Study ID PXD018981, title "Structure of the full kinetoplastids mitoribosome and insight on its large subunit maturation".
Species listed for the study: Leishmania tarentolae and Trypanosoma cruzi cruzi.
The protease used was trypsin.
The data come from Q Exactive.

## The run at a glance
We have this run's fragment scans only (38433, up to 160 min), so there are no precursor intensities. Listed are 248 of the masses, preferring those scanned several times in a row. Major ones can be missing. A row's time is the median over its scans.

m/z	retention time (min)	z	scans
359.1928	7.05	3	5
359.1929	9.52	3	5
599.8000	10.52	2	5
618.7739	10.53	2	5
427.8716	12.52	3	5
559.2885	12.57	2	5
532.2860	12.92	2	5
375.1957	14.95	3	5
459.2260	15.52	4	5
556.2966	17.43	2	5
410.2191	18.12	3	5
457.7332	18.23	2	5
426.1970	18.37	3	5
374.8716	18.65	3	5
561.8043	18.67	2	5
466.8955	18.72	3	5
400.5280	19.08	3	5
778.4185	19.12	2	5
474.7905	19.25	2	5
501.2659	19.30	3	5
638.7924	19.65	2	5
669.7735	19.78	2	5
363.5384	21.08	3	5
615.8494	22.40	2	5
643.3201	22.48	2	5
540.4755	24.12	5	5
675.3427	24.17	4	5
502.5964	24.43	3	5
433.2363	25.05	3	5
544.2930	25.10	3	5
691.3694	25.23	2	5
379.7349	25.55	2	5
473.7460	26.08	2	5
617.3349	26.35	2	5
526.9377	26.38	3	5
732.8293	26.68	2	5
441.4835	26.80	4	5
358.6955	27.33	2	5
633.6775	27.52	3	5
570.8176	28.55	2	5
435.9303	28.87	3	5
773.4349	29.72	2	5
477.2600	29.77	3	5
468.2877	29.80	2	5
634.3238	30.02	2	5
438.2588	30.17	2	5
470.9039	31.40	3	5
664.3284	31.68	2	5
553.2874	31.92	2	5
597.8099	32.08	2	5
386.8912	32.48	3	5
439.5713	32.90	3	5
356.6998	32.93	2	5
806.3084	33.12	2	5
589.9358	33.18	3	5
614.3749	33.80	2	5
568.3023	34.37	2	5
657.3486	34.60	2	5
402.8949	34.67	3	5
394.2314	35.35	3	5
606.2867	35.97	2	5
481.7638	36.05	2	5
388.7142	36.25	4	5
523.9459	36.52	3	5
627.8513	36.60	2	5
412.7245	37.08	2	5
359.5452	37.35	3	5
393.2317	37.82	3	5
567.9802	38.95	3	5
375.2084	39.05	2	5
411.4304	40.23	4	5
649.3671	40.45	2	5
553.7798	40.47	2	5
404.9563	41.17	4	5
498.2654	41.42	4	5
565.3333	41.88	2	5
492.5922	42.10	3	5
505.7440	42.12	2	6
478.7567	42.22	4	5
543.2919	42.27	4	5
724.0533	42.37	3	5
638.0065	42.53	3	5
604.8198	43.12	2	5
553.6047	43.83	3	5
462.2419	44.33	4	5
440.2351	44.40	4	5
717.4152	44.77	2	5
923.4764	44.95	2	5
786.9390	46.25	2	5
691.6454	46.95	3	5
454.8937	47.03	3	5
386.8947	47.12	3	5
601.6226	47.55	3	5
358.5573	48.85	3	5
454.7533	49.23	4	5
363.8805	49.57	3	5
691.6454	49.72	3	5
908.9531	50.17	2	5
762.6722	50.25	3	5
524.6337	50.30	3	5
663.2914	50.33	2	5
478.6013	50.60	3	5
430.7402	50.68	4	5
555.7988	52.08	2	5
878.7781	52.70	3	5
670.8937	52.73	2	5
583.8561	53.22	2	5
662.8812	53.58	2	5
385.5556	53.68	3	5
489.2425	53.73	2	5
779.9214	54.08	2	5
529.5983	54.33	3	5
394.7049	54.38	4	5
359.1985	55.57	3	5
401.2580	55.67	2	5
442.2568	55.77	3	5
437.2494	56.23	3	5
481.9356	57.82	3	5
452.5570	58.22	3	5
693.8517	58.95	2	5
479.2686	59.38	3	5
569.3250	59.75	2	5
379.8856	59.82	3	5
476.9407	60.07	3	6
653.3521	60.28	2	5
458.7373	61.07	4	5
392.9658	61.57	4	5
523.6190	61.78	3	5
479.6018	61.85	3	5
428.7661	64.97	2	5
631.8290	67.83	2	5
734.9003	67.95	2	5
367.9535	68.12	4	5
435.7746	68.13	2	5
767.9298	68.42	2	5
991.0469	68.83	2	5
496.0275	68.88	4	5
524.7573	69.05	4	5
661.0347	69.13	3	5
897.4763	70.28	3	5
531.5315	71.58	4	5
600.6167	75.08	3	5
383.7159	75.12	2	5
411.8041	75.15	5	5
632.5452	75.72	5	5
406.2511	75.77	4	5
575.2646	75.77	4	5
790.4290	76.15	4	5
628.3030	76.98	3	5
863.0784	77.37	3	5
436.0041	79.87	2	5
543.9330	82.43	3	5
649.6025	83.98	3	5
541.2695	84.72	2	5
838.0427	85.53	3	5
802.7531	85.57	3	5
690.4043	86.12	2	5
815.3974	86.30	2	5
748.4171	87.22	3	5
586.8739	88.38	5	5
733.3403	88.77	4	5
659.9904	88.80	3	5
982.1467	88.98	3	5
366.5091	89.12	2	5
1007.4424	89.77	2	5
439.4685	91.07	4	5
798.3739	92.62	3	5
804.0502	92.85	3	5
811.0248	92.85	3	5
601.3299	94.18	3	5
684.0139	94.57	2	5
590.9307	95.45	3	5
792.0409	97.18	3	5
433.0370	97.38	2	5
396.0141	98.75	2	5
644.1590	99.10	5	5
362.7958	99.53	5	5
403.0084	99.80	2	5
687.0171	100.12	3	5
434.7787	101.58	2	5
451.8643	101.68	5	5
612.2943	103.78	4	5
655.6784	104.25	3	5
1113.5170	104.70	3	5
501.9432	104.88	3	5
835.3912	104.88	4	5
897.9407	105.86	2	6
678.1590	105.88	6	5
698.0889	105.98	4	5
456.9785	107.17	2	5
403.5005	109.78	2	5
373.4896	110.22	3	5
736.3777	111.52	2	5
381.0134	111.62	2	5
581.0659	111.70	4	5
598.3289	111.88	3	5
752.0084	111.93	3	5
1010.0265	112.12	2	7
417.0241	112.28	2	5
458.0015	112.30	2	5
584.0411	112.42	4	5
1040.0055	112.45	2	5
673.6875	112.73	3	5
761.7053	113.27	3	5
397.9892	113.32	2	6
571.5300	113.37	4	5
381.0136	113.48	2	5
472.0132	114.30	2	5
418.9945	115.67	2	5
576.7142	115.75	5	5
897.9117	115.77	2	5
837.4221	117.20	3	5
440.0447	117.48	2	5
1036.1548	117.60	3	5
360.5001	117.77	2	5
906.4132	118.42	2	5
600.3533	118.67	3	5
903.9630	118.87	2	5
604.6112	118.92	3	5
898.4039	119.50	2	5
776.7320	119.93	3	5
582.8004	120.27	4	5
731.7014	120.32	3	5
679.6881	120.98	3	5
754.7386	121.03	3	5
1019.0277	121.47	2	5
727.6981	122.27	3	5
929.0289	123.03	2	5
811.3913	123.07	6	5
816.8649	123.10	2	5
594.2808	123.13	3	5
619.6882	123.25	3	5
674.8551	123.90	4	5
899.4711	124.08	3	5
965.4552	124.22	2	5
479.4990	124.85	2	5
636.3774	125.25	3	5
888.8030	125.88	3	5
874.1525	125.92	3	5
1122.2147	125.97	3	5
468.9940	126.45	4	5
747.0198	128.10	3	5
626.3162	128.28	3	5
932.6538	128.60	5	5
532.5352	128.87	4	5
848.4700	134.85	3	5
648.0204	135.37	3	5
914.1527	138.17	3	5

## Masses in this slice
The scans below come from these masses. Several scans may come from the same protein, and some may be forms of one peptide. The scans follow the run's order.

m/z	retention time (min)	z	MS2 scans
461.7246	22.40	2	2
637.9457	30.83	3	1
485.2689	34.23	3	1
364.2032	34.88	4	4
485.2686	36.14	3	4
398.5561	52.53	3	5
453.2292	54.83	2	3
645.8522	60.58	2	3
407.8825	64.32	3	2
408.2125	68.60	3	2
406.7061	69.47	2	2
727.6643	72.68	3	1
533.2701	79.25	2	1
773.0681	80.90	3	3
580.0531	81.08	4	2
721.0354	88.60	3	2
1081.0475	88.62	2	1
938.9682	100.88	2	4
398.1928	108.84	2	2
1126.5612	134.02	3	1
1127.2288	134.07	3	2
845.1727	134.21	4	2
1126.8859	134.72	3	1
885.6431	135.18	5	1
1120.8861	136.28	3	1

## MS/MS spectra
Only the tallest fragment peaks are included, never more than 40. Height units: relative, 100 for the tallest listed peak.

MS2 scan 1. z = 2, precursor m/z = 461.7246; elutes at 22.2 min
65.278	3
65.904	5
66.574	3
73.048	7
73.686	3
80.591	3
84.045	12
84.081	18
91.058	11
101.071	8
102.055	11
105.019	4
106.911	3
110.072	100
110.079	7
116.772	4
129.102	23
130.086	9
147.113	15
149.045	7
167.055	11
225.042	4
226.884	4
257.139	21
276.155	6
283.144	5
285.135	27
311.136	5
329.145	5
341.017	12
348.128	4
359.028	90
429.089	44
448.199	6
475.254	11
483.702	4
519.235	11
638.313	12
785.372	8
Ion assignments: y(1)+ at 147.113; y(2)+ at 276.155; y(4)+ at 475.254; y(5)+ at 638.313; b(2)+ at 285.135; b(3)+ at 448.199; b(4)+ at 519.235; y(1)-H2O+ at 129.102; y(1)-NH3+ at 130.086; a(2)+ at 257.139; int. AQE-H2O at 311.136; int. AQE at 329.145; immonium E-H2O at 84.045; immonium K-NH3 at 84.081; immonium Q at 101.071; immonium E at 102.055; immonium H at 110.072
Candidate: HFYAQEK
Confidence: 0.99
Could also be: -

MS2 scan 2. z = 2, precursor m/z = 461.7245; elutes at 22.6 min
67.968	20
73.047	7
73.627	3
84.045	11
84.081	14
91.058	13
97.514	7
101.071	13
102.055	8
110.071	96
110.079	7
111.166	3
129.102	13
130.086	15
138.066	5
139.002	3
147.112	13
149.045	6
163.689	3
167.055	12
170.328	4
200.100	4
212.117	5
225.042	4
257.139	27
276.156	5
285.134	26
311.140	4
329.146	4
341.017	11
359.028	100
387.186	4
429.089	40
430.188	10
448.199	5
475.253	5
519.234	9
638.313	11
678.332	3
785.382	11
The same precursor as scan 1 and at about the same time. The peaks in common include scan 1's b(2)+, b(3)+, b(4)+, y(1)+, y(2)+, y(4)+ and y(5)+.
Ion assignments: y(1)+ at 147.112; y(2)+ at 276.156; y(4)+ at 475.253; y(5)+ at 638.313; y(6)+ at 785.382; b(2)+ at 285.134; b(3)+ at 448.199; b(4)+ at 519.234; y(1)-H2O+ at 129.102; y(1)-NH3+ at 130.086; y(3)-NH3+ at 387.186; b(3)-H2O+ at 430.188; a(2)+ at 257.139; int. FY at 311.140; int. AQE at 329.146; immonium E-H2O at 84.045; immonium K-NH3 at 84.081; immonium Q at 101.071; immonium E at 102.055; immonium H at 110.071
Candidate: HFYAQEK
Confidence: 0.99
Could also be: -

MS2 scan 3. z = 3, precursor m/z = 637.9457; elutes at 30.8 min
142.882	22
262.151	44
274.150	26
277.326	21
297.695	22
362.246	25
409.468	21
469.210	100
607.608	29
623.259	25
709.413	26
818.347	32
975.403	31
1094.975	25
Ion assignments: y(2)+ at 262.151; y(4)++ at 274.150; y(7)++ at 469.210; b(9)+ at 975.403; y(6)-H2O+ at 818.347
Candidate: VC(cam)MARGGQDTC(cam)ERESR
Confidence: 0.60
Could also be: -

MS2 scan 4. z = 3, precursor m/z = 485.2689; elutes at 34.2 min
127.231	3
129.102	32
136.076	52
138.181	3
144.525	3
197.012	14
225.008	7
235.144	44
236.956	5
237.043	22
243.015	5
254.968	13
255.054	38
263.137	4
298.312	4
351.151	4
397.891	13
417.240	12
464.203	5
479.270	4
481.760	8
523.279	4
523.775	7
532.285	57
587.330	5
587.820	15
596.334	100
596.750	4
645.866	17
Ion assignments: y(7)++ at 417.240; y(8)++ at 481.760; y(9)++ at 532.285; y(10)++ at 596.334; y(10)+++ at 397.891; y(11)++ at 645.866; b(2)+ at 263.137; y(9)-H2O++ at 523.279; y(9)-NH3++ at 523.775; y(10)-H2O++ at 587.330; y(10)-NH3++ at 587.820; a(2)+ at 235.144; p-H2O+++ at 479.270; immonium Y at 136.076
Candidate: YVKTEGYGKRPR
Confidence: 0.90
Could also be: -

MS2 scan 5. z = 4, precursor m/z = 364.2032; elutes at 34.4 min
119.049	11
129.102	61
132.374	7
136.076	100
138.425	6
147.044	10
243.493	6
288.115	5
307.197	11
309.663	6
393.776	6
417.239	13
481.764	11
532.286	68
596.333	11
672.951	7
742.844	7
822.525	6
Same neutral mass as scan 4, at another charge and at about the same time. Recurring here: that scan's y(7)++, y(8)++, y(9)++ and y(10)++.
Ion assignments: y(5)++ at 307.197; y(7)++ at 417.239; y(8)++ at 481.764; y(9)++ at 532.286; y(10)++ at 596.333; immonium Y at 136.076
Candidate: YVKTEGYGKRPR
Confidence: 0.90
Could also be: -

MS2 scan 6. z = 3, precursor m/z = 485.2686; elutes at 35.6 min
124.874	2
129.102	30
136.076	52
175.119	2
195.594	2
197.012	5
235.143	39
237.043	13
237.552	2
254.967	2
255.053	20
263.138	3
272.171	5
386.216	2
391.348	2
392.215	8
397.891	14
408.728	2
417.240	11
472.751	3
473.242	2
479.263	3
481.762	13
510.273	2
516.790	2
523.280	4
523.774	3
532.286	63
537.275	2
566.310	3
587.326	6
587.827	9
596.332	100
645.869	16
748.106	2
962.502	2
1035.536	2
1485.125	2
The same neutral mass as scan 5, at another charge. The peaks in common include scan 5's y(7)++, y(8)++, y(9)++ and y(10)++.
Ion assignments: y(1)+ at 175.119; y(2)+ at 272.171; y(7)++ at 417.240; y(8)++ at 481.762; y(9)++ at 532.286; y(10)++ at 596.332; y(10)+++ at 397.891; y(11)++ at 645.869; b(2)+ at 263.138; y(7)-NH3++ at 408.728; y(8)-H2O++ at 472.751; y(9)-H2O++ at 523.280; y(9)-NH3++ at 523.774; y(10)-H2O++ at 587.326; a(2)+ at 235.143; p-H2O+++ at 479.263; immonium Y at 136.076
Candidate: YVKTEGYGKRPR
Confidence: 0.99
Could also be: -

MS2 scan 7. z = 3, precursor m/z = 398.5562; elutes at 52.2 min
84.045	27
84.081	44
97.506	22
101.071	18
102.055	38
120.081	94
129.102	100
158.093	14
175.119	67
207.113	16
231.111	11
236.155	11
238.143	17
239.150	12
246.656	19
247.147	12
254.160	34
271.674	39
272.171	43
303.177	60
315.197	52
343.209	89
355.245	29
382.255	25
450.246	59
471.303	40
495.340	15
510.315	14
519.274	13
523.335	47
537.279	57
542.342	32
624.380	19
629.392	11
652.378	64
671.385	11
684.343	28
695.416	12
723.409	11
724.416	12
Ion assignments: y(1)+ at 175.119; y(3)+ at 303.177; y(4)+ at 450.246; y(5)+ at 537.279; y(6)+ at 684.343; y(9)++ at 519.274; b(2)+ at 254.160; b(3)+ at 382.255; b(4)+ at 510.315; y(1)-NH3+ at 158.093; b(4)-H2O++ at 246.656; b(4)-NH3++ at 247.147; immonium Q-NH3 at 84.045; immonium K-NH3 at 84.081; immonium Q at 101.071; immonium F at 120.081
Candidate: RPKQFSFGAR
Confidence: 0.99
Could also be: -

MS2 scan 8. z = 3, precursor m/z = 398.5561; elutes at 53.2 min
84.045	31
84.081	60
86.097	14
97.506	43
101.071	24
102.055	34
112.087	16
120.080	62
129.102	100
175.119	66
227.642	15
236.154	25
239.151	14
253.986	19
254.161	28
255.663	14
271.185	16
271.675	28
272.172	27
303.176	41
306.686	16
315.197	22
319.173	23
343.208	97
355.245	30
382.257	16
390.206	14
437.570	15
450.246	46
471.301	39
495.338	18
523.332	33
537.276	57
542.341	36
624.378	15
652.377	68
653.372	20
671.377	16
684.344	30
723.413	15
The same precursor as scan 7. Shared peaks include that scan's b(2)+, b(3)+, y(1)+, y(3)+, y(4)+, y(5)+ and y(6)+.
Ion assignments: y(1)+ at 175.119; y(3)+ at 303.176; y(4)+ at 450.246; y(5)+ at 537.276; y(6)+ at 684.344; b(2)+ at 254.161; b(3)+ at 382.257; b(4)++ at 255.663; b(2)-H2O+ at 236.154; immonium Q-NH3 at 84.045; immonium K-NH3 at 84.081; immonium Q at 101.071; immonium R-NH3 at 112.087; immonium F at 120.080
Candidate: RPKQFSFGAR
Confidence: 0.99
Could also be: -

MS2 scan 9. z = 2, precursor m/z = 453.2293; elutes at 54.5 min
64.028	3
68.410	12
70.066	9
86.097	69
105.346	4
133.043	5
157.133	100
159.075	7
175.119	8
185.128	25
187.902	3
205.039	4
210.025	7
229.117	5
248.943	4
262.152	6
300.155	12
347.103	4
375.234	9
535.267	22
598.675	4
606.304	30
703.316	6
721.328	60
Ion assignments: y(1)+ at 175.119; y(2)+ at 262.152; y(3)+ at 375.234; y(4)+ at 535.267; y(5)+ at 606.304; y(6)+ at 721.328; b(2)+ at 185.128; b(3)+ at 300.155; y(6)-H2O+ at 703.316; a(2)+ at 157.133; int. LD at 229.117; int. DAC(cam) at 347.103; immonium L/I at 86.097; immonium C(cam) at 133.043
Candidate: ALDAC(cam)LSR
Confidence: 0.99
Could also be: -

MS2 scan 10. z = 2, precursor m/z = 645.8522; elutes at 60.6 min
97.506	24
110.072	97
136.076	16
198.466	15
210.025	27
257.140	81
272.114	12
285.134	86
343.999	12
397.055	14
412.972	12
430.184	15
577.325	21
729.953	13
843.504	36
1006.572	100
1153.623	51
Relative to scan 1, the neutral mass is about 368.26 Da heavier. Shared peaks include that scan's b(2)+. Moved by the same mass: scan 1's y(4)+ to 843.504 (y(7)+ here), y(5)+ to 1006.572 (y(8)+ here).
Ion assignments: y(7)+ at 843.504; y(8)+ at 1006.572; y(9)+ at 1153.623; y(9)++ at 577.325; b(2)+ at 285.134; b(3)-H2O+ at 430.184; a(2)+ at 257.140; immonium H at 110.072; immonium Y at 136.076
Candidate: HFYAQEKLVR
Confidence: 0.90
Could also be: -

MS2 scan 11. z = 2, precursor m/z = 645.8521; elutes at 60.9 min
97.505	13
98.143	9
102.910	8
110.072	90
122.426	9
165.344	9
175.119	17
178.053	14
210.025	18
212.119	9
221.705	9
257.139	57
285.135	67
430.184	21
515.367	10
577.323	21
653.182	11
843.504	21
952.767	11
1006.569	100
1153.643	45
Same precursor as scan 10 and at about the same time. Recurring here: that scan's b(2)+, y(7)+, y(8)+, y(9)+ and y(9)++.
Ion assignments: y(1)+ at 175.119; y(4)+ at 515.367; y(7)+ at 843.504; y(8)+ at 1006.569; y(9)+ at 1153.643; y(9)++ at 577.323; b(2)+ at 285.135; b(3)-H2O+ at 430.184; a(2)+ at 257.139; immonium H at 110.072
Candidate: HFYAQEKLVR
Confidence: 0.99
Could also be: -

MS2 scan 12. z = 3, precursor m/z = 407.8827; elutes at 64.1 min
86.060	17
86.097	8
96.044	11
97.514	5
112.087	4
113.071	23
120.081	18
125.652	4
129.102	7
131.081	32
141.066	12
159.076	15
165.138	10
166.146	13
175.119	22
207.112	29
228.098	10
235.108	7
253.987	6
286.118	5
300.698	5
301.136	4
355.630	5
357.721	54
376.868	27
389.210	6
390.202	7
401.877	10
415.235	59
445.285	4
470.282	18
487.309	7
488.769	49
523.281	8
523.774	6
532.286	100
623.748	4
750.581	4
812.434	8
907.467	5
Ion assignments: y(1)+ at 175.119; y(4)+ at 487.309; y(5)++ at 300.698; y(6)++ at 357.721; y(7)++ at 415.235; y(8)++ at 488.769; y(9)++ at 532.286; b(2)+ at 159.076; y(4)-NH3+ at 470.282; y(7)-NH3+ at 812.434; y(9)-H2O++ at 523.281; y(9)-NH3++ at 523.774; b(2)-H2O+ at 141.066; b(3)-H2O+ at 228.098; a(2)+ at 131.081; p-H2O+++ at 401.877; int. SF-CO at 207.112; int. SF at 235.108; immonium L/I at 86.097; immonium R-NH3 at 112.087; immonium F at 120.081
Candidate: GTSFDNLGVRR
Confidence: 0.99
Could also be: -

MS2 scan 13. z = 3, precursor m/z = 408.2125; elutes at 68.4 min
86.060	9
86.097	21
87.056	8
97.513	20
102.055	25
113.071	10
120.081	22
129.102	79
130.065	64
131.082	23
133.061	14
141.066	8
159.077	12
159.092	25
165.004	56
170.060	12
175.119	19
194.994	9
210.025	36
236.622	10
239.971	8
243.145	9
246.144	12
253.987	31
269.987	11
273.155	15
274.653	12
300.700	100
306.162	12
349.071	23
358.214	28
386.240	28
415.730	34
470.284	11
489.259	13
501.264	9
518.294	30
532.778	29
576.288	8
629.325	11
Relative to scan 12, the neutral mass is about 0.99 Da heavier. The peaks in common include that scan's b(2)+, y(1)+ and y(5)++. Moved by the same mass, divided by the ion's charge: scan 12's y(6)++ to 358.214, y(7)++ to 415.730, y(8)++ to 489.259, y(9)++ to 532.778.
Ion assignments: y(1)+ at 175.119; y(5)++ at 300.700; y(6)++ at 358.214; y(7)++ at 415.730; y(8)++ at 489.259; y(9)++ at 532.778; b(2)+ at 159.077; y(4)-NH3+ at 470.284; b(2)-H2O+ at 141.066; a(2)+ at 131.082; immonium L/I at 86.097; immonium F at 120.081
Candidate: GTSFDN(deam)LGVRR
Confidence: 0.95
Could also be: -

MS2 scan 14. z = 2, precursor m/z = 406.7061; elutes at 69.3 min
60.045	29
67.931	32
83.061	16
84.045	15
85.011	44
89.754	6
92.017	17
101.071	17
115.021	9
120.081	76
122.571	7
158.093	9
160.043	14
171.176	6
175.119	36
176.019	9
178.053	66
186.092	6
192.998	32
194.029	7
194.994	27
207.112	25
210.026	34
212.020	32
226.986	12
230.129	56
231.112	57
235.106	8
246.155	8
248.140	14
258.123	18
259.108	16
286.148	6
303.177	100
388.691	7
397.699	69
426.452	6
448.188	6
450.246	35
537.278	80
Against scan 8, this peptide measures about 381.25 Da lighter. The peaks in common include that scan's y(1)+, y(3)+, y(4)+ and y(5)+.
Ion assignments: y(1)+ at 175.119; y(2)+ at 246.155; y(3)+ at 303.177; y(4)+ at 450.246; y(5)+ at 537.278; y(1)-NH3+ at 158.093; y(3)-NH3+ at 286.148; b(2)-H2O+ at 258.123; b(2)-NH3+ at 259.108; a(1)+ at 101.071; a(2)+ at 248.140; p-H2O++ at 397.699; int. FS-CO at 207.112; int. FS at 235.106; immonium S at 60.045; immonium Q-NH3 at 84.045; immonium F at 120.081
Candidate: QFSFGAR
Confidence: 0.98
Could also be: -

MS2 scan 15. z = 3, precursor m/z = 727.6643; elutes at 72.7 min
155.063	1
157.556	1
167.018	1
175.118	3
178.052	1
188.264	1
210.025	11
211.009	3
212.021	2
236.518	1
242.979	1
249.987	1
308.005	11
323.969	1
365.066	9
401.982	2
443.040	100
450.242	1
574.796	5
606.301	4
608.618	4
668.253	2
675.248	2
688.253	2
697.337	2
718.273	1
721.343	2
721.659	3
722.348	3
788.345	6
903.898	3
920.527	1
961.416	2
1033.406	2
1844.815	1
Relative to scan 9, this peptide measures about 1275.53 Da heavier. Recurring here: scan 9's y(1)+, y(5)+ and y(6)+.
Ion assignments: y(1)+ at 175.118; y(5)+ at 606.301; y(6)+ at 721.343; y(10)++ at 574.796; b(9)+ at 1033.406; b(14)++ at 788.345; y(15)-NH3++ at 903.898; y(16)-NH3++ at 961.416; p-H2O+++ at 721.659
Candidate: GGQDTC(cam)ERESRALDAC(cam)LSR
Confidence: 0.60
Could also be: -

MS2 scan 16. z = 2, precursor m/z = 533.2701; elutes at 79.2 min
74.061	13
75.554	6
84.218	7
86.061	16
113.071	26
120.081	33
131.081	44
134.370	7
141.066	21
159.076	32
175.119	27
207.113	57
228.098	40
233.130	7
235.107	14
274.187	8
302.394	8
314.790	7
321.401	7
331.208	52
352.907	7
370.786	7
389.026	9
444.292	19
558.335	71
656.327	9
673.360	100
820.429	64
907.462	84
Relative to scan 12, this peptide measures about 156.10 Da lighter. Shared peaks include scan 12's b(2)+ and y(1)+. Shifted by that mass: that scan's y(4)+ to 331.208 (y(3)+ here).
Ion assignments: y(1)+ at 175.119; y(2)+ at 274.187; y(3)+ at 331.208; y(4)+ at 444.292; y(5)+ at 558.335; y(6)+ at 673.360; y(7)+ at 820.429; y(8)+ at 907.462; b(2)+ at 159.076; b(2)-H2O+ at 141.066; b(3)-H2O+ at 228.098; a(2)+ at 131.081; int. SF-CO at 207.113; int. SF at 235.107; immonium T at 74.061; immonium F at 120.081
Candidate: GTSFDNLGVR
Confidence: 0.99
Could also be: -

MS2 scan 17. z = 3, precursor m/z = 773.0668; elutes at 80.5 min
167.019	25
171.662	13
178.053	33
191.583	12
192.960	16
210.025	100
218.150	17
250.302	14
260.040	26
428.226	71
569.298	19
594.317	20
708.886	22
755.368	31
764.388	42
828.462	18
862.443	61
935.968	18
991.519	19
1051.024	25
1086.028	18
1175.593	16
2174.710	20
Ion assignments: y(2)+ at 218.150; y(5)+ at 594.317; y(10)+ at 991.519; b(8)++ at 428.226; b(16)++ at 764.388; b(18)++ at 862.443; b(19)++ at 935.968; b(22)++ at 1086.028; b(16)-H2O++ at 755.368
Candidate: RAGRGEIDSSPSLGGSPVFTQAK
Confidence: 0.90
Could also be: -

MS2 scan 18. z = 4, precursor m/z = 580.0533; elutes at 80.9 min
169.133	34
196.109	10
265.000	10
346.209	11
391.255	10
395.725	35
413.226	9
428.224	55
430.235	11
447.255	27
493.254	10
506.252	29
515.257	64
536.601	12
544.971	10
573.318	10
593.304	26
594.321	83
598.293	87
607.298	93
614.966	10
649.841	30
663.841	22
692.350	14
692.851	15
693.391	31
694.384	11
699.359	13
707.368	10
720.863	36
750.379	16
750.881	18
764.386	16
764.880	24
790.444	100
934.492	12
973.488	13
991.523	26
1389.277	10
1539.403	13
Same neutral mass as scan 17, at another charge and at about the same time. The peaks in common include scan 17's b(8)++, y(5)+ and y(10)+.
Ion assignments: y(3)+ at 346.209; y(4)+ at 447.255; y(5)+ at 594.321; y(6)+ at 693.391; y(7)+ at 790.444; y(7)++ at 395.725; y(9)+ at 934.492; y(10)+ at 991.523; b(8)++ at 428.224; b(10)++ at 515.257; b(12)++ at 607.298; b(13)++ at 663.841; b(14)++ at 692.350; b(15)++ at 720.863; b(10)-H2O++ at 506.252; b(12)-H2O++ at 598.293; b(14)++ M+1 at 692.851
Candidate: RAGRGEIDSSPSLGGSPVFTQAK
Confidence: 0.99
Could also be: -

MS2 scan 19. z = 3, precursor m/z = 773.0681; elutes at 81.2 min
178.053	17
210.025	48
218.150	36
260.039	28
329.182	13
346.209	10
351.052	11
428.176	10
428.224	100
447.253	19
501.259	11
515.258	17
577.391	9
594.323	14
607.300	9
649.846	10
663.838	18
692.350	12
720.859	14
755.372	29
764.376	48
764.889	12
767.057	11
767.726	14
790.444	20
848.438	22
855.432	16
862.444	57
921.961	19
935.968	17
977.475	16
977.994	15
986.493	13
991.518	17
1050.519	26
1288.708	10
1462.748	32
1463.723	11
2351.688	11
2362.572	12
Same neutral mass as scan 18, in a different charge state and at about the same time. Recurring here: that scan's b(13)++, b(14)++, b(15)++, y(3)+, y(4)+, y(5)+, y(7)+ and y(10)+.
Ion assignments: y(2)+ at 218.150; y(3)+ at 346.209; y(4)+ at 447.253; y(5)+ at 594.323; y(7)+ at 790.444; y(10)+ at 991.518; y(15)+ at 1462.748; b(8)+ at 855.432; b(8)++ at 428.224; b(10)++ at 515.258; b(12)++ at 607.300; b(13)++ at 663.838; b(14)++ at 692.350; b(15)++ at 720.859; b(16)++ at 764.376; b(18)++ at 862.444; b(19)++ at 935.968; b(20)++ at 986.493; b(21)++ at 1050.519; y(3)-NH3+ at 329.182; b(16)-H2O++ at 755.372; b(20)-H2O++ at 977.475; b(20)-NH3++ at 977.994; p-H2O+++ at 767.057
Candidate: RAGRGEIDSSPSLGGSPVFTQAK
Confidence: 0.99
Could also be: -

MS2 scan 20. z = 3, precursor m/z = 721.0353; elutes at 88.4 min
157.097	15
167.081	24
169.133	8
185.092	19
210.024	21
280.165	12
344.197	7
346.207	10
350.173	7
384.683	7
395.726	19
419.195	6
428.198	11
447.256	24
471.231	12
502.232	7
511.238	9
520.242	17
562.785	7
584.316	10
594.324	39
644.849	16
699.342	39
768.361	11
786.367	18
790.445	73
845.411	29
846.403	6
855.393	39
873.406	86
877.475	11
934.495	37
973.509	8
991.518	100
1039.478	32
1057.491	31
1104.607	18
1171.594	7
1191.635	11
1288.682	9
Against scan 17, the neutral mass is about 156.09 Da lighter. The peaks in common include scan 17's y(5)+ and y(10)+. Shifted by that mass, divided by the ion's charge: scan 17's b(8)++ to 350.173 (b(7)++ here).
Ion assignments: y(3)+ at 346.207; y(4)+ at 447.256; y(5)+ at 594.324; y(7)+ at 790.445; y(7)++ at 395.726; y(8)+ at 877.475; y(9)+ at 934.495; y(10)+ at 991.518; y(11)+ at 1104.607; y(12)+ at 1191.635; y(13)+ at 1288.682; y(13)++ at 644.849; b(5)+ at 471.231; b(6)+ at 584.316; b(7)+ at 699.342; b(7)++ at 350.173; b(8)+ at 786.367; b(9)+ at 873.406; b(11)+ at 1057.491; y(10)-H2O+ at 973.509; b(8)-H2O+ at 768.361; b(8)-H2O++ at 384.683; b(9)-H2O+ at 855.393; b(9)-H2O++ at 428.198; b(11)-H2O+ at 1039.478; b(11)-H2O++ at 520.242; a(9)+ at 845.411; int. SP-CO at 157.097; int. SP-H2O at 167.081; int. SP at 185.092; int. PVF at 344.197
Candidate: AGRGEIDSSPSLGGSPVFTQAK
Confidence: 0.99
Could also be: -

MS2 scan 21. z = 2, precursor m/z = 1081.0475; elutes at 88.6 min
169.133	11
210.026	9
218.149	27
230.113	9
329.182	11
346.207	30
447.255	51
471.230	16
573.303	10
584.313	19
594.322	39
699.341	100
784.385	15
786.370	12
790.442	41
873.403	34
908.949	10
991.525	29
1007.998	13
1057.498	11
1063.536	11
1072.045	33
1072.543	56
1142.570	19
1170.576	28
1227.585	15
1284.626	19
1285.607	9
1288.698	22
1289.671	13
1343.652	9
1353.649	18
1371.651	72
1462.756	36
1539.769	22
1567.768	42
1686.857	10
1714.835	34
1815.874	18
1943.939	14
The same neutral mass as scan 20, in a different charge state and at about the same time. Recurring here: that scan's b(9)+, b(11)+, y(3)+, y(4)+, y(5)+, y(7)+, y(10)+ and y(13)+.
Ion assignments: y(2)+ at 218.149; y(3)+ at 346.207; y(4)+ at 447.255; y(5)+ at 594.322; y(7)+ at 790.442; y(10)+ at 991.525; y(13)+ at 1288.698; y(15)+ at 1462.756; b(5)+ at 471.230; b(6)+ at 584.313; b(7)+ at 699.341; b(8)+ at 786.370; b(9)+ at 873.403; b(11)+ at 1057.498; b(12)+ at 1170.576; b(13)+ at 1227.585; b(14)+ at 1284.626; b(15)+ at 1371.651; b(17)+ at 1567.768; b(17)++ at 784.385; b(18)+ at 1714.835; b(19)+ at 1815.874; b(20)+ at 1943.939; b(21)++ at 1007.998; y(3)-NH3+ at 329.182; b(15)-H2O+ at 1353.649; a(12)+ at 1142.570; a(15)+ at 1343.652; a(17)+ at 1539.769; p-H2O++ at 1072.045; p-NH3++ at 1072.543; int. TQ at 230.113; int. PVFTQ at 573.303
Candidate: AGRGEIDSSPSLGGSPVFTQAK
Confidence: 0.99
Could also be: -

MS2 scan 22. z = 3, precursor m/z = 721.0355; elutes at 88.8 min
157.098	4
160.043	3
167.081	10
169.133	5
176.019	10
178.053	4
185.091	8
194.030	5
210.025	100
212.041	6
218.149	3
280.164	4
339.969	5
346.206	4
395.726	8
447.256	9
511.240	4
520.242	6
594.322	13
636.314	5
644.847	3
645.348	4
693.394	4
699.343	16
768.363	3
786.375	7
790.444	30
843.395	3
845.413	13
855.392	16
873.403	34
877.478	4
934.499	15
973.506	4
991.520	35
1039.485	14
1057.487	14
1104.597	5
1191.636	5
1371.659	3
Same precursor as scan 20 and at about the same time. Shared peaks include scan 20's y(7)+, y(7)++, y(8)+, y(9)+, y(10)+, y(11)+, y(12)+ and y(13)++.
Ion assignments: y(2)+ at 218.149; y(3)+ at 346.206; y(4)+ at 447.256; y(5)+ at 594.322; y(6)+ at 693.394; y(7)+ at 790.444; y(7)++ at 395.726; y(8)+ at 877.478; y(9)+ at 934.499; y(10)+ at 991.520; y(11)+ at 1104.597; y(12)+ at 1191.636; y(13)++ at 644.847; b(7)+ at 699.343; b(8)+ at 786.375; b(9)+ at 873.403; b(11)+ at 1057.487; b(15)+ at 1371.659; y(10)-H2O+ at 973.506; b(8)-H2O+ at 768.363; b(9)-H2O+ at 855.392; b(11)-H2O+ at 1039.485; b(11)-H2O++ at 520.242; a(9)+ at 845.413; int. SP-CO at 157.098; int. SP-H2O at 167.081; int. SP at 185.091; y(13)++ M+1 at 645.348
Candidate: AGRGEIDSSPSLGGSPVFTQAK
Confidence: 0.99
Could also be: -

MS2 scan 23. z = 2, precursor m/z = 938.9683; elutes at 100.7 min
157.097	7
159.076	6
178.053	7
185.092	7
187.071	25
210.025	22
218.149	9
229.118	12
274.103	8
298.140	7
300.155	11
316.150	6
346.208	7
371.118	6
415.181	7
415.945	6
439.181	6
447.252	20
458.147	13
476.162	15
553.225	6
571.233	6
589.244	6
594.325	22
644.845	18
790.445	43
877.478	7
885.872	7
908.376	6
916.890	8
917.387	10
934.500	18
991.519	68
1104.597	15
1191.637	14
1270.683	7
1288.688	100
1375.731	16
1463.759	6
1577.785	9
Relative to scan 21, this peptide measures about 284.16 Da lighter. The peaks in common include that scan's y(2)+, y(3)+, y(4)+, y(5)+, y(7)+, y(10)+ and y(13)+. Shifted by that mass: scan 21's b(5)+ to 187.071 (b(2)+ here), b(6)+ to 300.155 (b(3)+ here), b(7)+ to 415.181 (b(4)+ here), b(9)+ to 589.244 (b(6)+ here).
Ion assignments: y(2)+ at 218.149; y(3)+ at 346.208; y(4)+ at 447.252; y(5)+ at 594.325; y(7)+ at 790.445; y(8)+ at 877.478; y(9)+ at 934.500; y(10)+ at 991.519; y(11)+ at 1104.597; y(12)+ at 1191.637; y(13)+ at 1288.688; y(13)++ at 644.845; y(14)+ at 1375.731; y(16)+ at 1577.785; b(2)+ at 187.071; b(3)+ at 300.155; b(4)+ at 415.181; b(6)+ at 589.244; y(13)-H2O+ at 1270.683; b(6)-H2O+ at 571.233; a(2)+ at 159.076; int. SP-CO at 157.097; int. SP at 185.092; int. ID at 229.118; int. IDS-H2O at 298.140; int. IDS at 316.150
Candidate: GEIDSSPSLGGSPVFTQAK
Confidence: 0.99
Could also be: -

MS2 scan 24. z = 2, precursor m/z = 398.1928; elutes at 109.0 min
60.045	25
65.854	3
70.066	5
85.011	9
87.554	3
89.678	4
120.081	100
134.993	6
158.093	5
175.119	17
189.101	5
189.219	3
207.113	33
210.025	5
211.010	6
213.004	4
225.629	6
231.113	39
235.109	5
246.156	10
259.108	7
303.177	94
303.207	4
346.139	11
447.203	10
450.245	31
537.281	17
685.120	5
Against scan 14, the neutral mass is about 17.03 Da lighter. The peaks in common include scan 14's y(1)+, y(2)+, y(3)+, y(4)+ and y(5)+.
Ion assignments: y(1)+ at 175.119; y(2)+ at 246.156; y(3)+ at 303.177; y(4)+ at 450.245; y(4)++ at 225.629; y(5)+ at 537.281; b(2)+ at 259.108; b(3)+ at 346.139; y(1)-NH3+ at 158.093; a(2)+ at 231.113; int. FS-CO at 207.113; int. FS at 235.109; immonium S at 60.045; immonium F at 120.081
Candidate: (pyro)-QFSFGAR
Confidence: 0.99
Could also be: -

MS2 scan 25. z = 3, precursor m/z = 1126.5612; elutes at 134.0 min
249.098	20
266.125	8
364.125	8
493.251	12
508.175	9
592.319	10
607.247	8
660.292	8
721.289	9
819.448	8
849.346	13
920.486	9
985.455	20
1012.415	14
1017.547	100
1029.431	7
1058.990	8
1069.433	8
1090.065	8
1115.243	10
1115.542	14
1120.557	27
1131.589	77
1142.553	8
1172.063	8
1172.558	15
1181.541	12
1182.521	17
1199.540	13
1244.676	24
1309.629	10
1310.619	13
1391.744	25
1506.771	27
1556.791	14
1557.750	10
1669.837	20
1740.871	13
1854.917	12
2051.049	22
Ion assignments: y(4)+ at 493.251; y(5)+ at 592.319; y(7)+ at 819.448; y(8)+ at 920.486; y(9)+ at 1017.547; y(10)+ at 1131.589; y(11)+ at 1244.676; y(12)+ at 1391.744; y(13)+ at 1506.771; y(14)+ at 1669.837; y(15)+ at 1740.871; y(16)+ at 1854.917; y(18)+ at 2051.049; y(19)++ at 1090.065; y(28)++ at 1556.791; b(2)+ at 266.125; b(9)+ at 1029.431; b(11)+ at 1199.540; b(2)-NH3+ at 249.098; b(3)-NH3+ at 364.125; b(5)-NH3+ at 508.175; b(6)-NH3+ at 607.247; b(7)-NH3+ at 721.289; b(8)-NH3+ at 849.346; b(9)-NH3+ at 1012.415; b(10)-NH3+ at 1069.433; b(11)-H2O+ at 1181.541; b(11)-NH3+ at 1182.521; b(12)-H2O+ at 1309.629; b(12)-NH3+ at 1310.619; b(18)-NH3++ at 985.455; b(19)-NH3++ at 1058.990; b(20)-NH3++ at 1115.542; b(21)-H2O++ at 1172.063; b(21)-NH3++ at 1172.558; p-H2O+++ at 1120.557
Candidate: QHDSGVNQYGLKPVNAYDFINPTNLVNFGR
Confidence: 0.99
Could also be: -

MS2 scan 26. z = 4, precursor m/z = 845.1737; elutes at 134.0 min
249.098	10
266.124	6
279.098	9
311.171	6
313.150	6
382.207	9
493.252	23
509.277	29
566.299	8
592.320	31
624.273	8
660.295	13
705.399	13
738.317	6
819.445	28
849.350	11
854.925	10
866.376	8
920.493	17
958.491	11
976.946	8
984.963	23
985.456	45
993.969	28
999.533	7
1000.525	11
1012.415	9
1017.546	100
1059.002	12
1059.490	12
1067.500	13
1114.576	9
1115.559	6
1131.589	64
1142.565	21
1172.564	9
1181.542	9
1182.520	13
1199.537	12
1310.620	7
Same neutral mass as scan 25, in a different charge state and at about the same time. Shared peaks include that scan's b(2)+, b(11)+, y(4)+, y(5)+, y(7)+, y(8)+, y(9)+ and y(10)+.
Ion assignments: y(4)+ at 493.252; y(5)+ at 592.320; y(6)+ at 705.399; y(7)+ at 819.445; y(8)+ at 920.493; y(9)+ at 1017.546; y(9)++ at 509.277; y(10)+ at 1131.589; y(10)++ at 566.299; b(2)+ at 266.124; b(6)+ at 624.273; b(7)+ at 738.317; b(8)+ at 866.376; b(11)+ at 1199.537; b(16)++ at 854.925; b(18)++ at 993.969; b(19)++ at 1067.500; y(9)-H2O+ at 999.533; y(9)-NH3+ at 1000.525; b(2)-NH3+ at 249.098; b(8)-NH3+ at 849.350; b(9)-NH3+ at 1012.415; b(11)-H2O+ at 1181.542; b(11)-NH3+ at 1182.520; b(12)-NH3+ at 1310.620; b(18)-H2O++ at 984.963; b(18)-NH3++ at 985.456; int. YD at 279.098; int. PVN at 311.171; int. NPT at 313.150; int. PVNA at 382.207; int. PVNAYD at 660.295
Candidate: QHDSGVNQYGLKPVNAYDFINPTNLVNFGR
Confidence: 0.99
Could also be: -

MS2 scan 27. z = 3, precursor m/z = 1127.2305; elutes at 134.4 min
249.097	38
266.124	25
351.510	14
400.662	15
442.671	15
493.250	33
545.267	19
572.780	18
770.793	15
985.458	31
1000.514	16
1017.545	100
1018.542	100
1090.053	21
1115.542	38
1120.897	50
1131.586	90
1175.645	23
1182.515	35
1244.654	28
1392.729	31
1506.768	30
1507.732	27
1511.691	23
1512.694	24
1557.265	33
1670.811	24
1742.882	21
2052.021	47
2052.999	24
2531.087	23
Ion assignments: y(4)+ at 493.250; y(9)+ at 1017.545; y(10)+ at 1131.586; y(13)+ at 1506.768; b(2)+ at 266.124; y(9)-NH3+ at 1000.514; b(2)-NH3+ at 249.097; b(11)-NH3+ at 1182.515; b(18)-NH3++ at 985.458; int. PVNAY at 545.267; y(9)+ M+1 at 1018.542
Candidate: QHDSGVNQYGLKPVNAYDFINPTNLVNFGR isolated at M+2
Confidence: 0.55
Could also be: -

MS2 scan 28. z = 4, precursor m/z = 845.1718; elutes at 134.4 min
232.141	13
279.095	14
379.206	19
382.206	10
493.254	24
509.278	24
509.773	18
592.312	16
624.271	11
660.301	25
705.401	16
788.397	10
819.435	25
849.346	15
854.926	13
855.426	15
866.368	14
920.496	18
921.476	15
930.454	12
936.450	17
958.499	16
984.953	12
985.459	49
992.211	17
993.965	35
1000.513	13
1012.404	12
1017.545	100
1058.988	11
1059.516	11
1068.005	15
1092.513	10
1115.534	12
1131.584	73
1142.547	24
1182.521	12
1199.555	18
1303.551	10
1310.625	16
The same neutral mass as scan 25, at another charge and at about the same time. The peaks in common include scan 25's b(11)+, y(4)+, y(5)+, y(7)+, y(8)+, y(9)+ and y(10)+.
Ion assignments: y(2)+ at 232.141; y(3)+ at 379.206; y(4)+ at 493.254; y(5)+ at 592.312; y(6)+ at 705.401; y(7)+ at 819.435; y(8)+ at 920.496; y(9)+ at 1017.545; y(9)++ at 509.278; y(10)+ at 1131.584; b(6)+ at 624.271; b(8)+ at 866.368; b(11)+ at 1199.555; b(16)++ at 854.926; b(17)++ at 936.450; b(18)++ at 993.965; b(27)+++ at 1000.513; b(8)-NH3+ at 849.346; b(9)-NH3+ at 1012.404; b(11)-NH3+ at 1182.521; b(12)-NH3+ at 1310.625; b(18)-H2O++ at 984.953; b(18)-NH3++ at 985.459; b(19)-NH3++ at 1058.988; b(20)-NH3++ at 1115.534; int. YD at 279.095; int. PVNA at 382.206; int. PVNAYD at 660.301; b(16)++ M+1 at 855.426
Candidate: QHDSGVNQYGLKPVNAYDFINPTNLVNFGR
Confidence: 0.99
Could also be: -

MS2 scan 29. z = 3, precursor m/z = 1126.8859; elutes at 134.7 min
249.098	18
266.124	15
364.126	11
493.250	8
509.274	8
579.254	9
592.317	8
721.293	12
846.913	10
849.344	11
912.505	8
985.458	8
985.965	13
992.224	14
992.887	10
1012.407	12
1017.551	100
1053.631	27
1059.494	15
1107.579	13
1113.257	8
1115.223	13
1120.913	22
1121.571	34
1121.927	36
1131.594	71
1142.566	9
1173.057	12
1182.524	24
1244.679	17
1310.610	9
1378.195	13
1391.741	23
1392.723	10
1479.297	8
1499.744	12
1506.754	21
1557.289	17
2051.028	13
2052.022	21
Ion assignments: y(4)+ at 493.250; y(5)+ at 592.317; y(9)+ at 1017.551; y(9)++ at 509.274; y(10)+ at 1131.594; y(11)+ at 1244.679; y(12)+ at 1391.741; y(13)+ at 1506.754; y(18)+ at 2052.022; y(24)++ at 1378.195; y(27)++ at 1499.744; y(28)++ at 1557.289; b(2)+ at 266.124; b(2)-NH3+ at 249.098; b(3)-NH3+ at 364.126; b(7)-NH3+ at 721.293; b(8)-NH3+ at 849.344; b(9)-NH3+ at 1012.407; b(11)-NH3+ at 1182.524; b(12)-NH3+ at 1310.610; b(16)-NH3++ at 846.913; b(18)-H2O++ at 985.458; b(18)-NH3++ at 985.965; b(19)-NH3++ at 1059.494; b(21)-NH3++ at 1173.057
Candidate: QHDSGVNQYGLKPVN(deam)AYDFINPTNLVNFGR
Confidence: 0.45
Could also be: QHDSGVN(deam)QYGLKPVNAYDFINPTNLVNFGR (0.30)

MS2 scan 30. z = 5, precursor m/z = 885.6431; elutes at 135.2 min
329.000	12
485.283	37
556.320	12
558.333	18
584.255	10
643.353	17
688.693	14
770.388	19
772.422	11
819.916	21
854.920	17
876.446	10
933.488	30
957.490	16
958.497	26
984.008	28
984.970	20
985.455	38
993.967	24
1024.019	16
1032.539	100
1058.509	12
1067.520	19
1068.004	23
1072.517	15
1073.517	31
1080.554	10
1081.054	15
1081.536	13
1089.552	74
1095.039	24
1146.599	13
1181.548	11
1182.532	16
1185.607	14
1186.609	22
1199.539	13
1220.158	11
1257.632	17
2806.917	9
Relative to scan 26, this peptide measures about 1046.51 Da heavier. Shared peaks include scan 26's b(11)+, b(16)++, b(18)++ and b(19)++. Shifted by that mass, divided by the ion's charge: that scan's y(9)++ to 1032.539 (y(19)++ here), y(10)++ to 1089.552 (y(20)++ here).
Ion assignments: y(5)+ at 558.333; y(14)++ at 770.388; y(15)++ at 819.916; y(16)++ at 876.446; y(17)++ at 933.488; y(18)++ at 984.008; y(19)++ at 1032.539; y(19)+++ at 688.693; y(20)++ at 1089.552; b(11)+ at 1199.539; b(16)++ at 854.920; b(18)++ at 993.967; b(19)++ at 1067.520; y(19)-NH3++ at 1024.019; y(20)-H2O++ at 1080.554; y(20)-NH3++ at 1081.054; b(11)-H2O+ at 1181.548; b(11)-NH3+ at 1182.532; b(18)-H2O++ at 984.970; b(18)-NH3++ at 985.455; b(19)-H2O++ at 1058.509
Candidate: QHDSGVNQYGLKPVNAYDFINPTNLVNFGRGTSFDNLGVR
Confidence: 0.90
Could also be: -
Likely interfering peptide: MFSFALDWQSAPVNR (2+, m/z 884.93): y(4)+ at 485.283; y(5)+ at 556.320; b(5)+ at 584.255; y(6)+ at 643.353; y(8)+ at 957.490; y(9)+ at 1072.517; y(10)+ at 1185.607

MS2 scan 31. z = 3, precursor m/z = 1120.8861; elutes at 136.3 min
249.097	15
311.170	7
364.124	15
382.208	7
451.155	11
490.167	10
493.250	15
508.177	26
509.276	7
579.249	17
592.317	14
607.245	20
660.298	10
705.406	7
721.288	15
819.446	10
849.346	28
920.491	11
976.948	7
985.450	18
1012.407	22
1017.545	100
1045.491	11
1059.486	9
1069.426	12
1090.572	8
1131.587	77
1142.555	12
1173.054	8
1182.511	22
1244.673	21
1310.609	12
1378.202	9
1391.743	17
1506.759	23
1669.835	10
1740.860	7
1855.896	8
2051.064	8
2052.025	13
Compared with scan 28, the neutral mass is about 17.02 Da lighter. Shared peaks include scan 28's y(4)+, y(5)+, y(6)+, y(7)+, y(8)+, y(9)+, y(9)++ and y(10)+. Shifted by that mass, divided by the ion's charge: that scan's b(6)+ to 607.245, b(8)+ to 849.346, b(11)+ to 1182.511, b(18)++ to 985.450.
Ion assignments: y(4)+ at 493.250; y(5)+ at 592.317; y(6)+ at 705.406; y(7)+ at 819.446; y(8)+ at 920.491; y(9)+ at 1017.545; y(9)++ at 509.276; y(10)+ at 1131.587; y(11)+ at 1244.673; y(12)+ at 1391.743; y(14)+ at 1669.835; y(15)+ at 1740.860; b(2)+ at 249.097; b(3)+ at 364.124; b(4)+ at 451.155; b(5)+ at 508.177; b(6)+ at 607.245; b(7)+ at 721.288; b(8)+ at 849.346; b(9)+ at 1012.407; b(10)+ at 1069.426; b(11)+ at 1182.511; b(12)+ at 1310.609; b(18)++ at 985.450; b(5)-H2O+ at 490.167; b(18)-NH3++ at 976.948; a(6)+ at 579.249; int. PVN at 311.170; int. PVNA at 382.208; int. PVNAYD at 660.298
Candidate: (pyro)-QHDSGVNQYGLKPVNAYDFINPTNLVNFGR
Confidence: 0.99
Could also be: -

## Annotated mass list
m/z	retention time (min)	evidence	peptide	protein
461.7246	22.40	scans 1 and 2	HFYAQEK	Uncharacterized protein (A0A2V2XHM1)
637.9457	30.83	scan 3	VC(cam)MARGGQDTC(cam)ERESR (uncertain)	Uncharacterized protein (A0A2V2XHM1), if the peptide is right
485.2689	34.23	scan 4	YVKTEGYGKRPR	Uncharacterized protein (A0A2V2XHM1)
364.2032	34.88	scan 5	YVKTEGYGKRPR	Uncharacterized protein (A0A2V2XHM1)
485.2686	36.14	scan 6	YVKTEGYGKRPR	Uncharacterized protein (A0A2V2XHM1)
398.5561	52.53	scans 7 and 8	RPKQFSFGAR	Uncharacterized protein (A0A2V2XHM1)
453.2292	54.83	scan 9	ALDAC(cam)LSR	Uncharacterized protein (A0A2V2XHM1)
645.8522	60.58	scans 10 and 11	HFYAQEKLVR	Uncharacterized protein (A0A2V2XHM1)
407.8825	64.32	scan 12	GTSFDNLGVRR	Uncharacterized protein (A0A2V2XHM1)
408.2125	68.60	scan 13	GTSFDN(deam)LGVRR	Uncharacterized protein (A0A2V2XHM1)
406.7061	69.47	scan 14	QFSFGAR	Uncharacterized protein (A0A2V2XHM1)
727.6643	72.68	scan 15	GGQDTC(cam)ERESRALDAC(cam)LSR (uncertain)	Uncharacterized protein (A0A2V2XHM1), if the peptide is right
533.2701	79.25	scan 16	GTSFDNLGVR	Uncharacterized protein (A0A2V2XHM1)
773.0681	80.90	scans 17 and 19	RAGRGEIDSSPSLGGSPVFTQAK	Uncharacterized protein (A0A2V2XHM1)
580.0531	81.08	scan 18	RAGRGEIDSSPSLGGSPVFTQAK	Uncharacterized protein (A0A2V2XHM1)
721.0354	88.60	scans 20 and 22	AGRGEIDSSPSLGGSPVFTQAK	Uncharacterized protein (A0A2V2XHM1)
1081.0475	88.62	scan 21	AGRGEIDSSPSLGGSPVFTQAK	Uncharacterized protein (A0A2V2XHM1)
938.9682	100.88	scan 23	GEIDSSPSLGGSPVFTQAK	Uncharacterized protein (A0A2V2XHM1)
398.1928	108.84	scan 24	(pyro)-QFSFGAR	Uncharacterized protein (A0A2V2XHM1)
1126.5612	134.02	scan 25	QHDSGVNQYGLKPVNAYDFINPTNLVNFGR	Uncharacterized protein (A0A2V2XHM1)
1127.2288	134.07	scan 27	QHDSGVNQYGLKPVNAYDFINPTNLVNFGR isolated at M+2 (uncertain)	Uncharacterized protein (A0A2V2XHM1), if the peptide is right
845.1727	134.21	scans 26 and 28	QHDSGVNQYGLKPVNAYDFINPTNLVNFGR	Uncharacterized protein (A0A2V2XHM1)
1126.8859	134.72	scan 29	QHDSGVNQYGLKPVN(deam)AYDFINPTNLVNFGR (only a guess)	Uncharacterized protein (A0A2V2XHM1), if the peptide is right
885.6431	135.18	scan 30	QHDSGVNQYGLKPVNAYDFINPTNLVNFGRGTSFDNLGVR	Uncharacterized protein (A0A2V2XHM1)
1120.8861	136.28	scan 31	(pyro)-QHDSGVNQYGLKPVNAYDFINPTNLVNFGR	Uncharacterized protein (A0A2V2XHM1)

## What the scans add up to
- Scans 1, 2, 4, 5, 6, 7, 8, 9, 10, 11, 12, 13, 14, 16, 17, 18, 19, 20, 21, 22, 23, 24, 25, 26, 28, 30 and 31: 13 peptides of Uncharacterized protein (C3747_7g324, A0A2V2XHM1, Trypanosoma cruzi). These scans cover residues 21-83, 121-128, 168-177 and 189-210 of its 215 residues. Scans 3, 15, 27 and 29 may belong here too.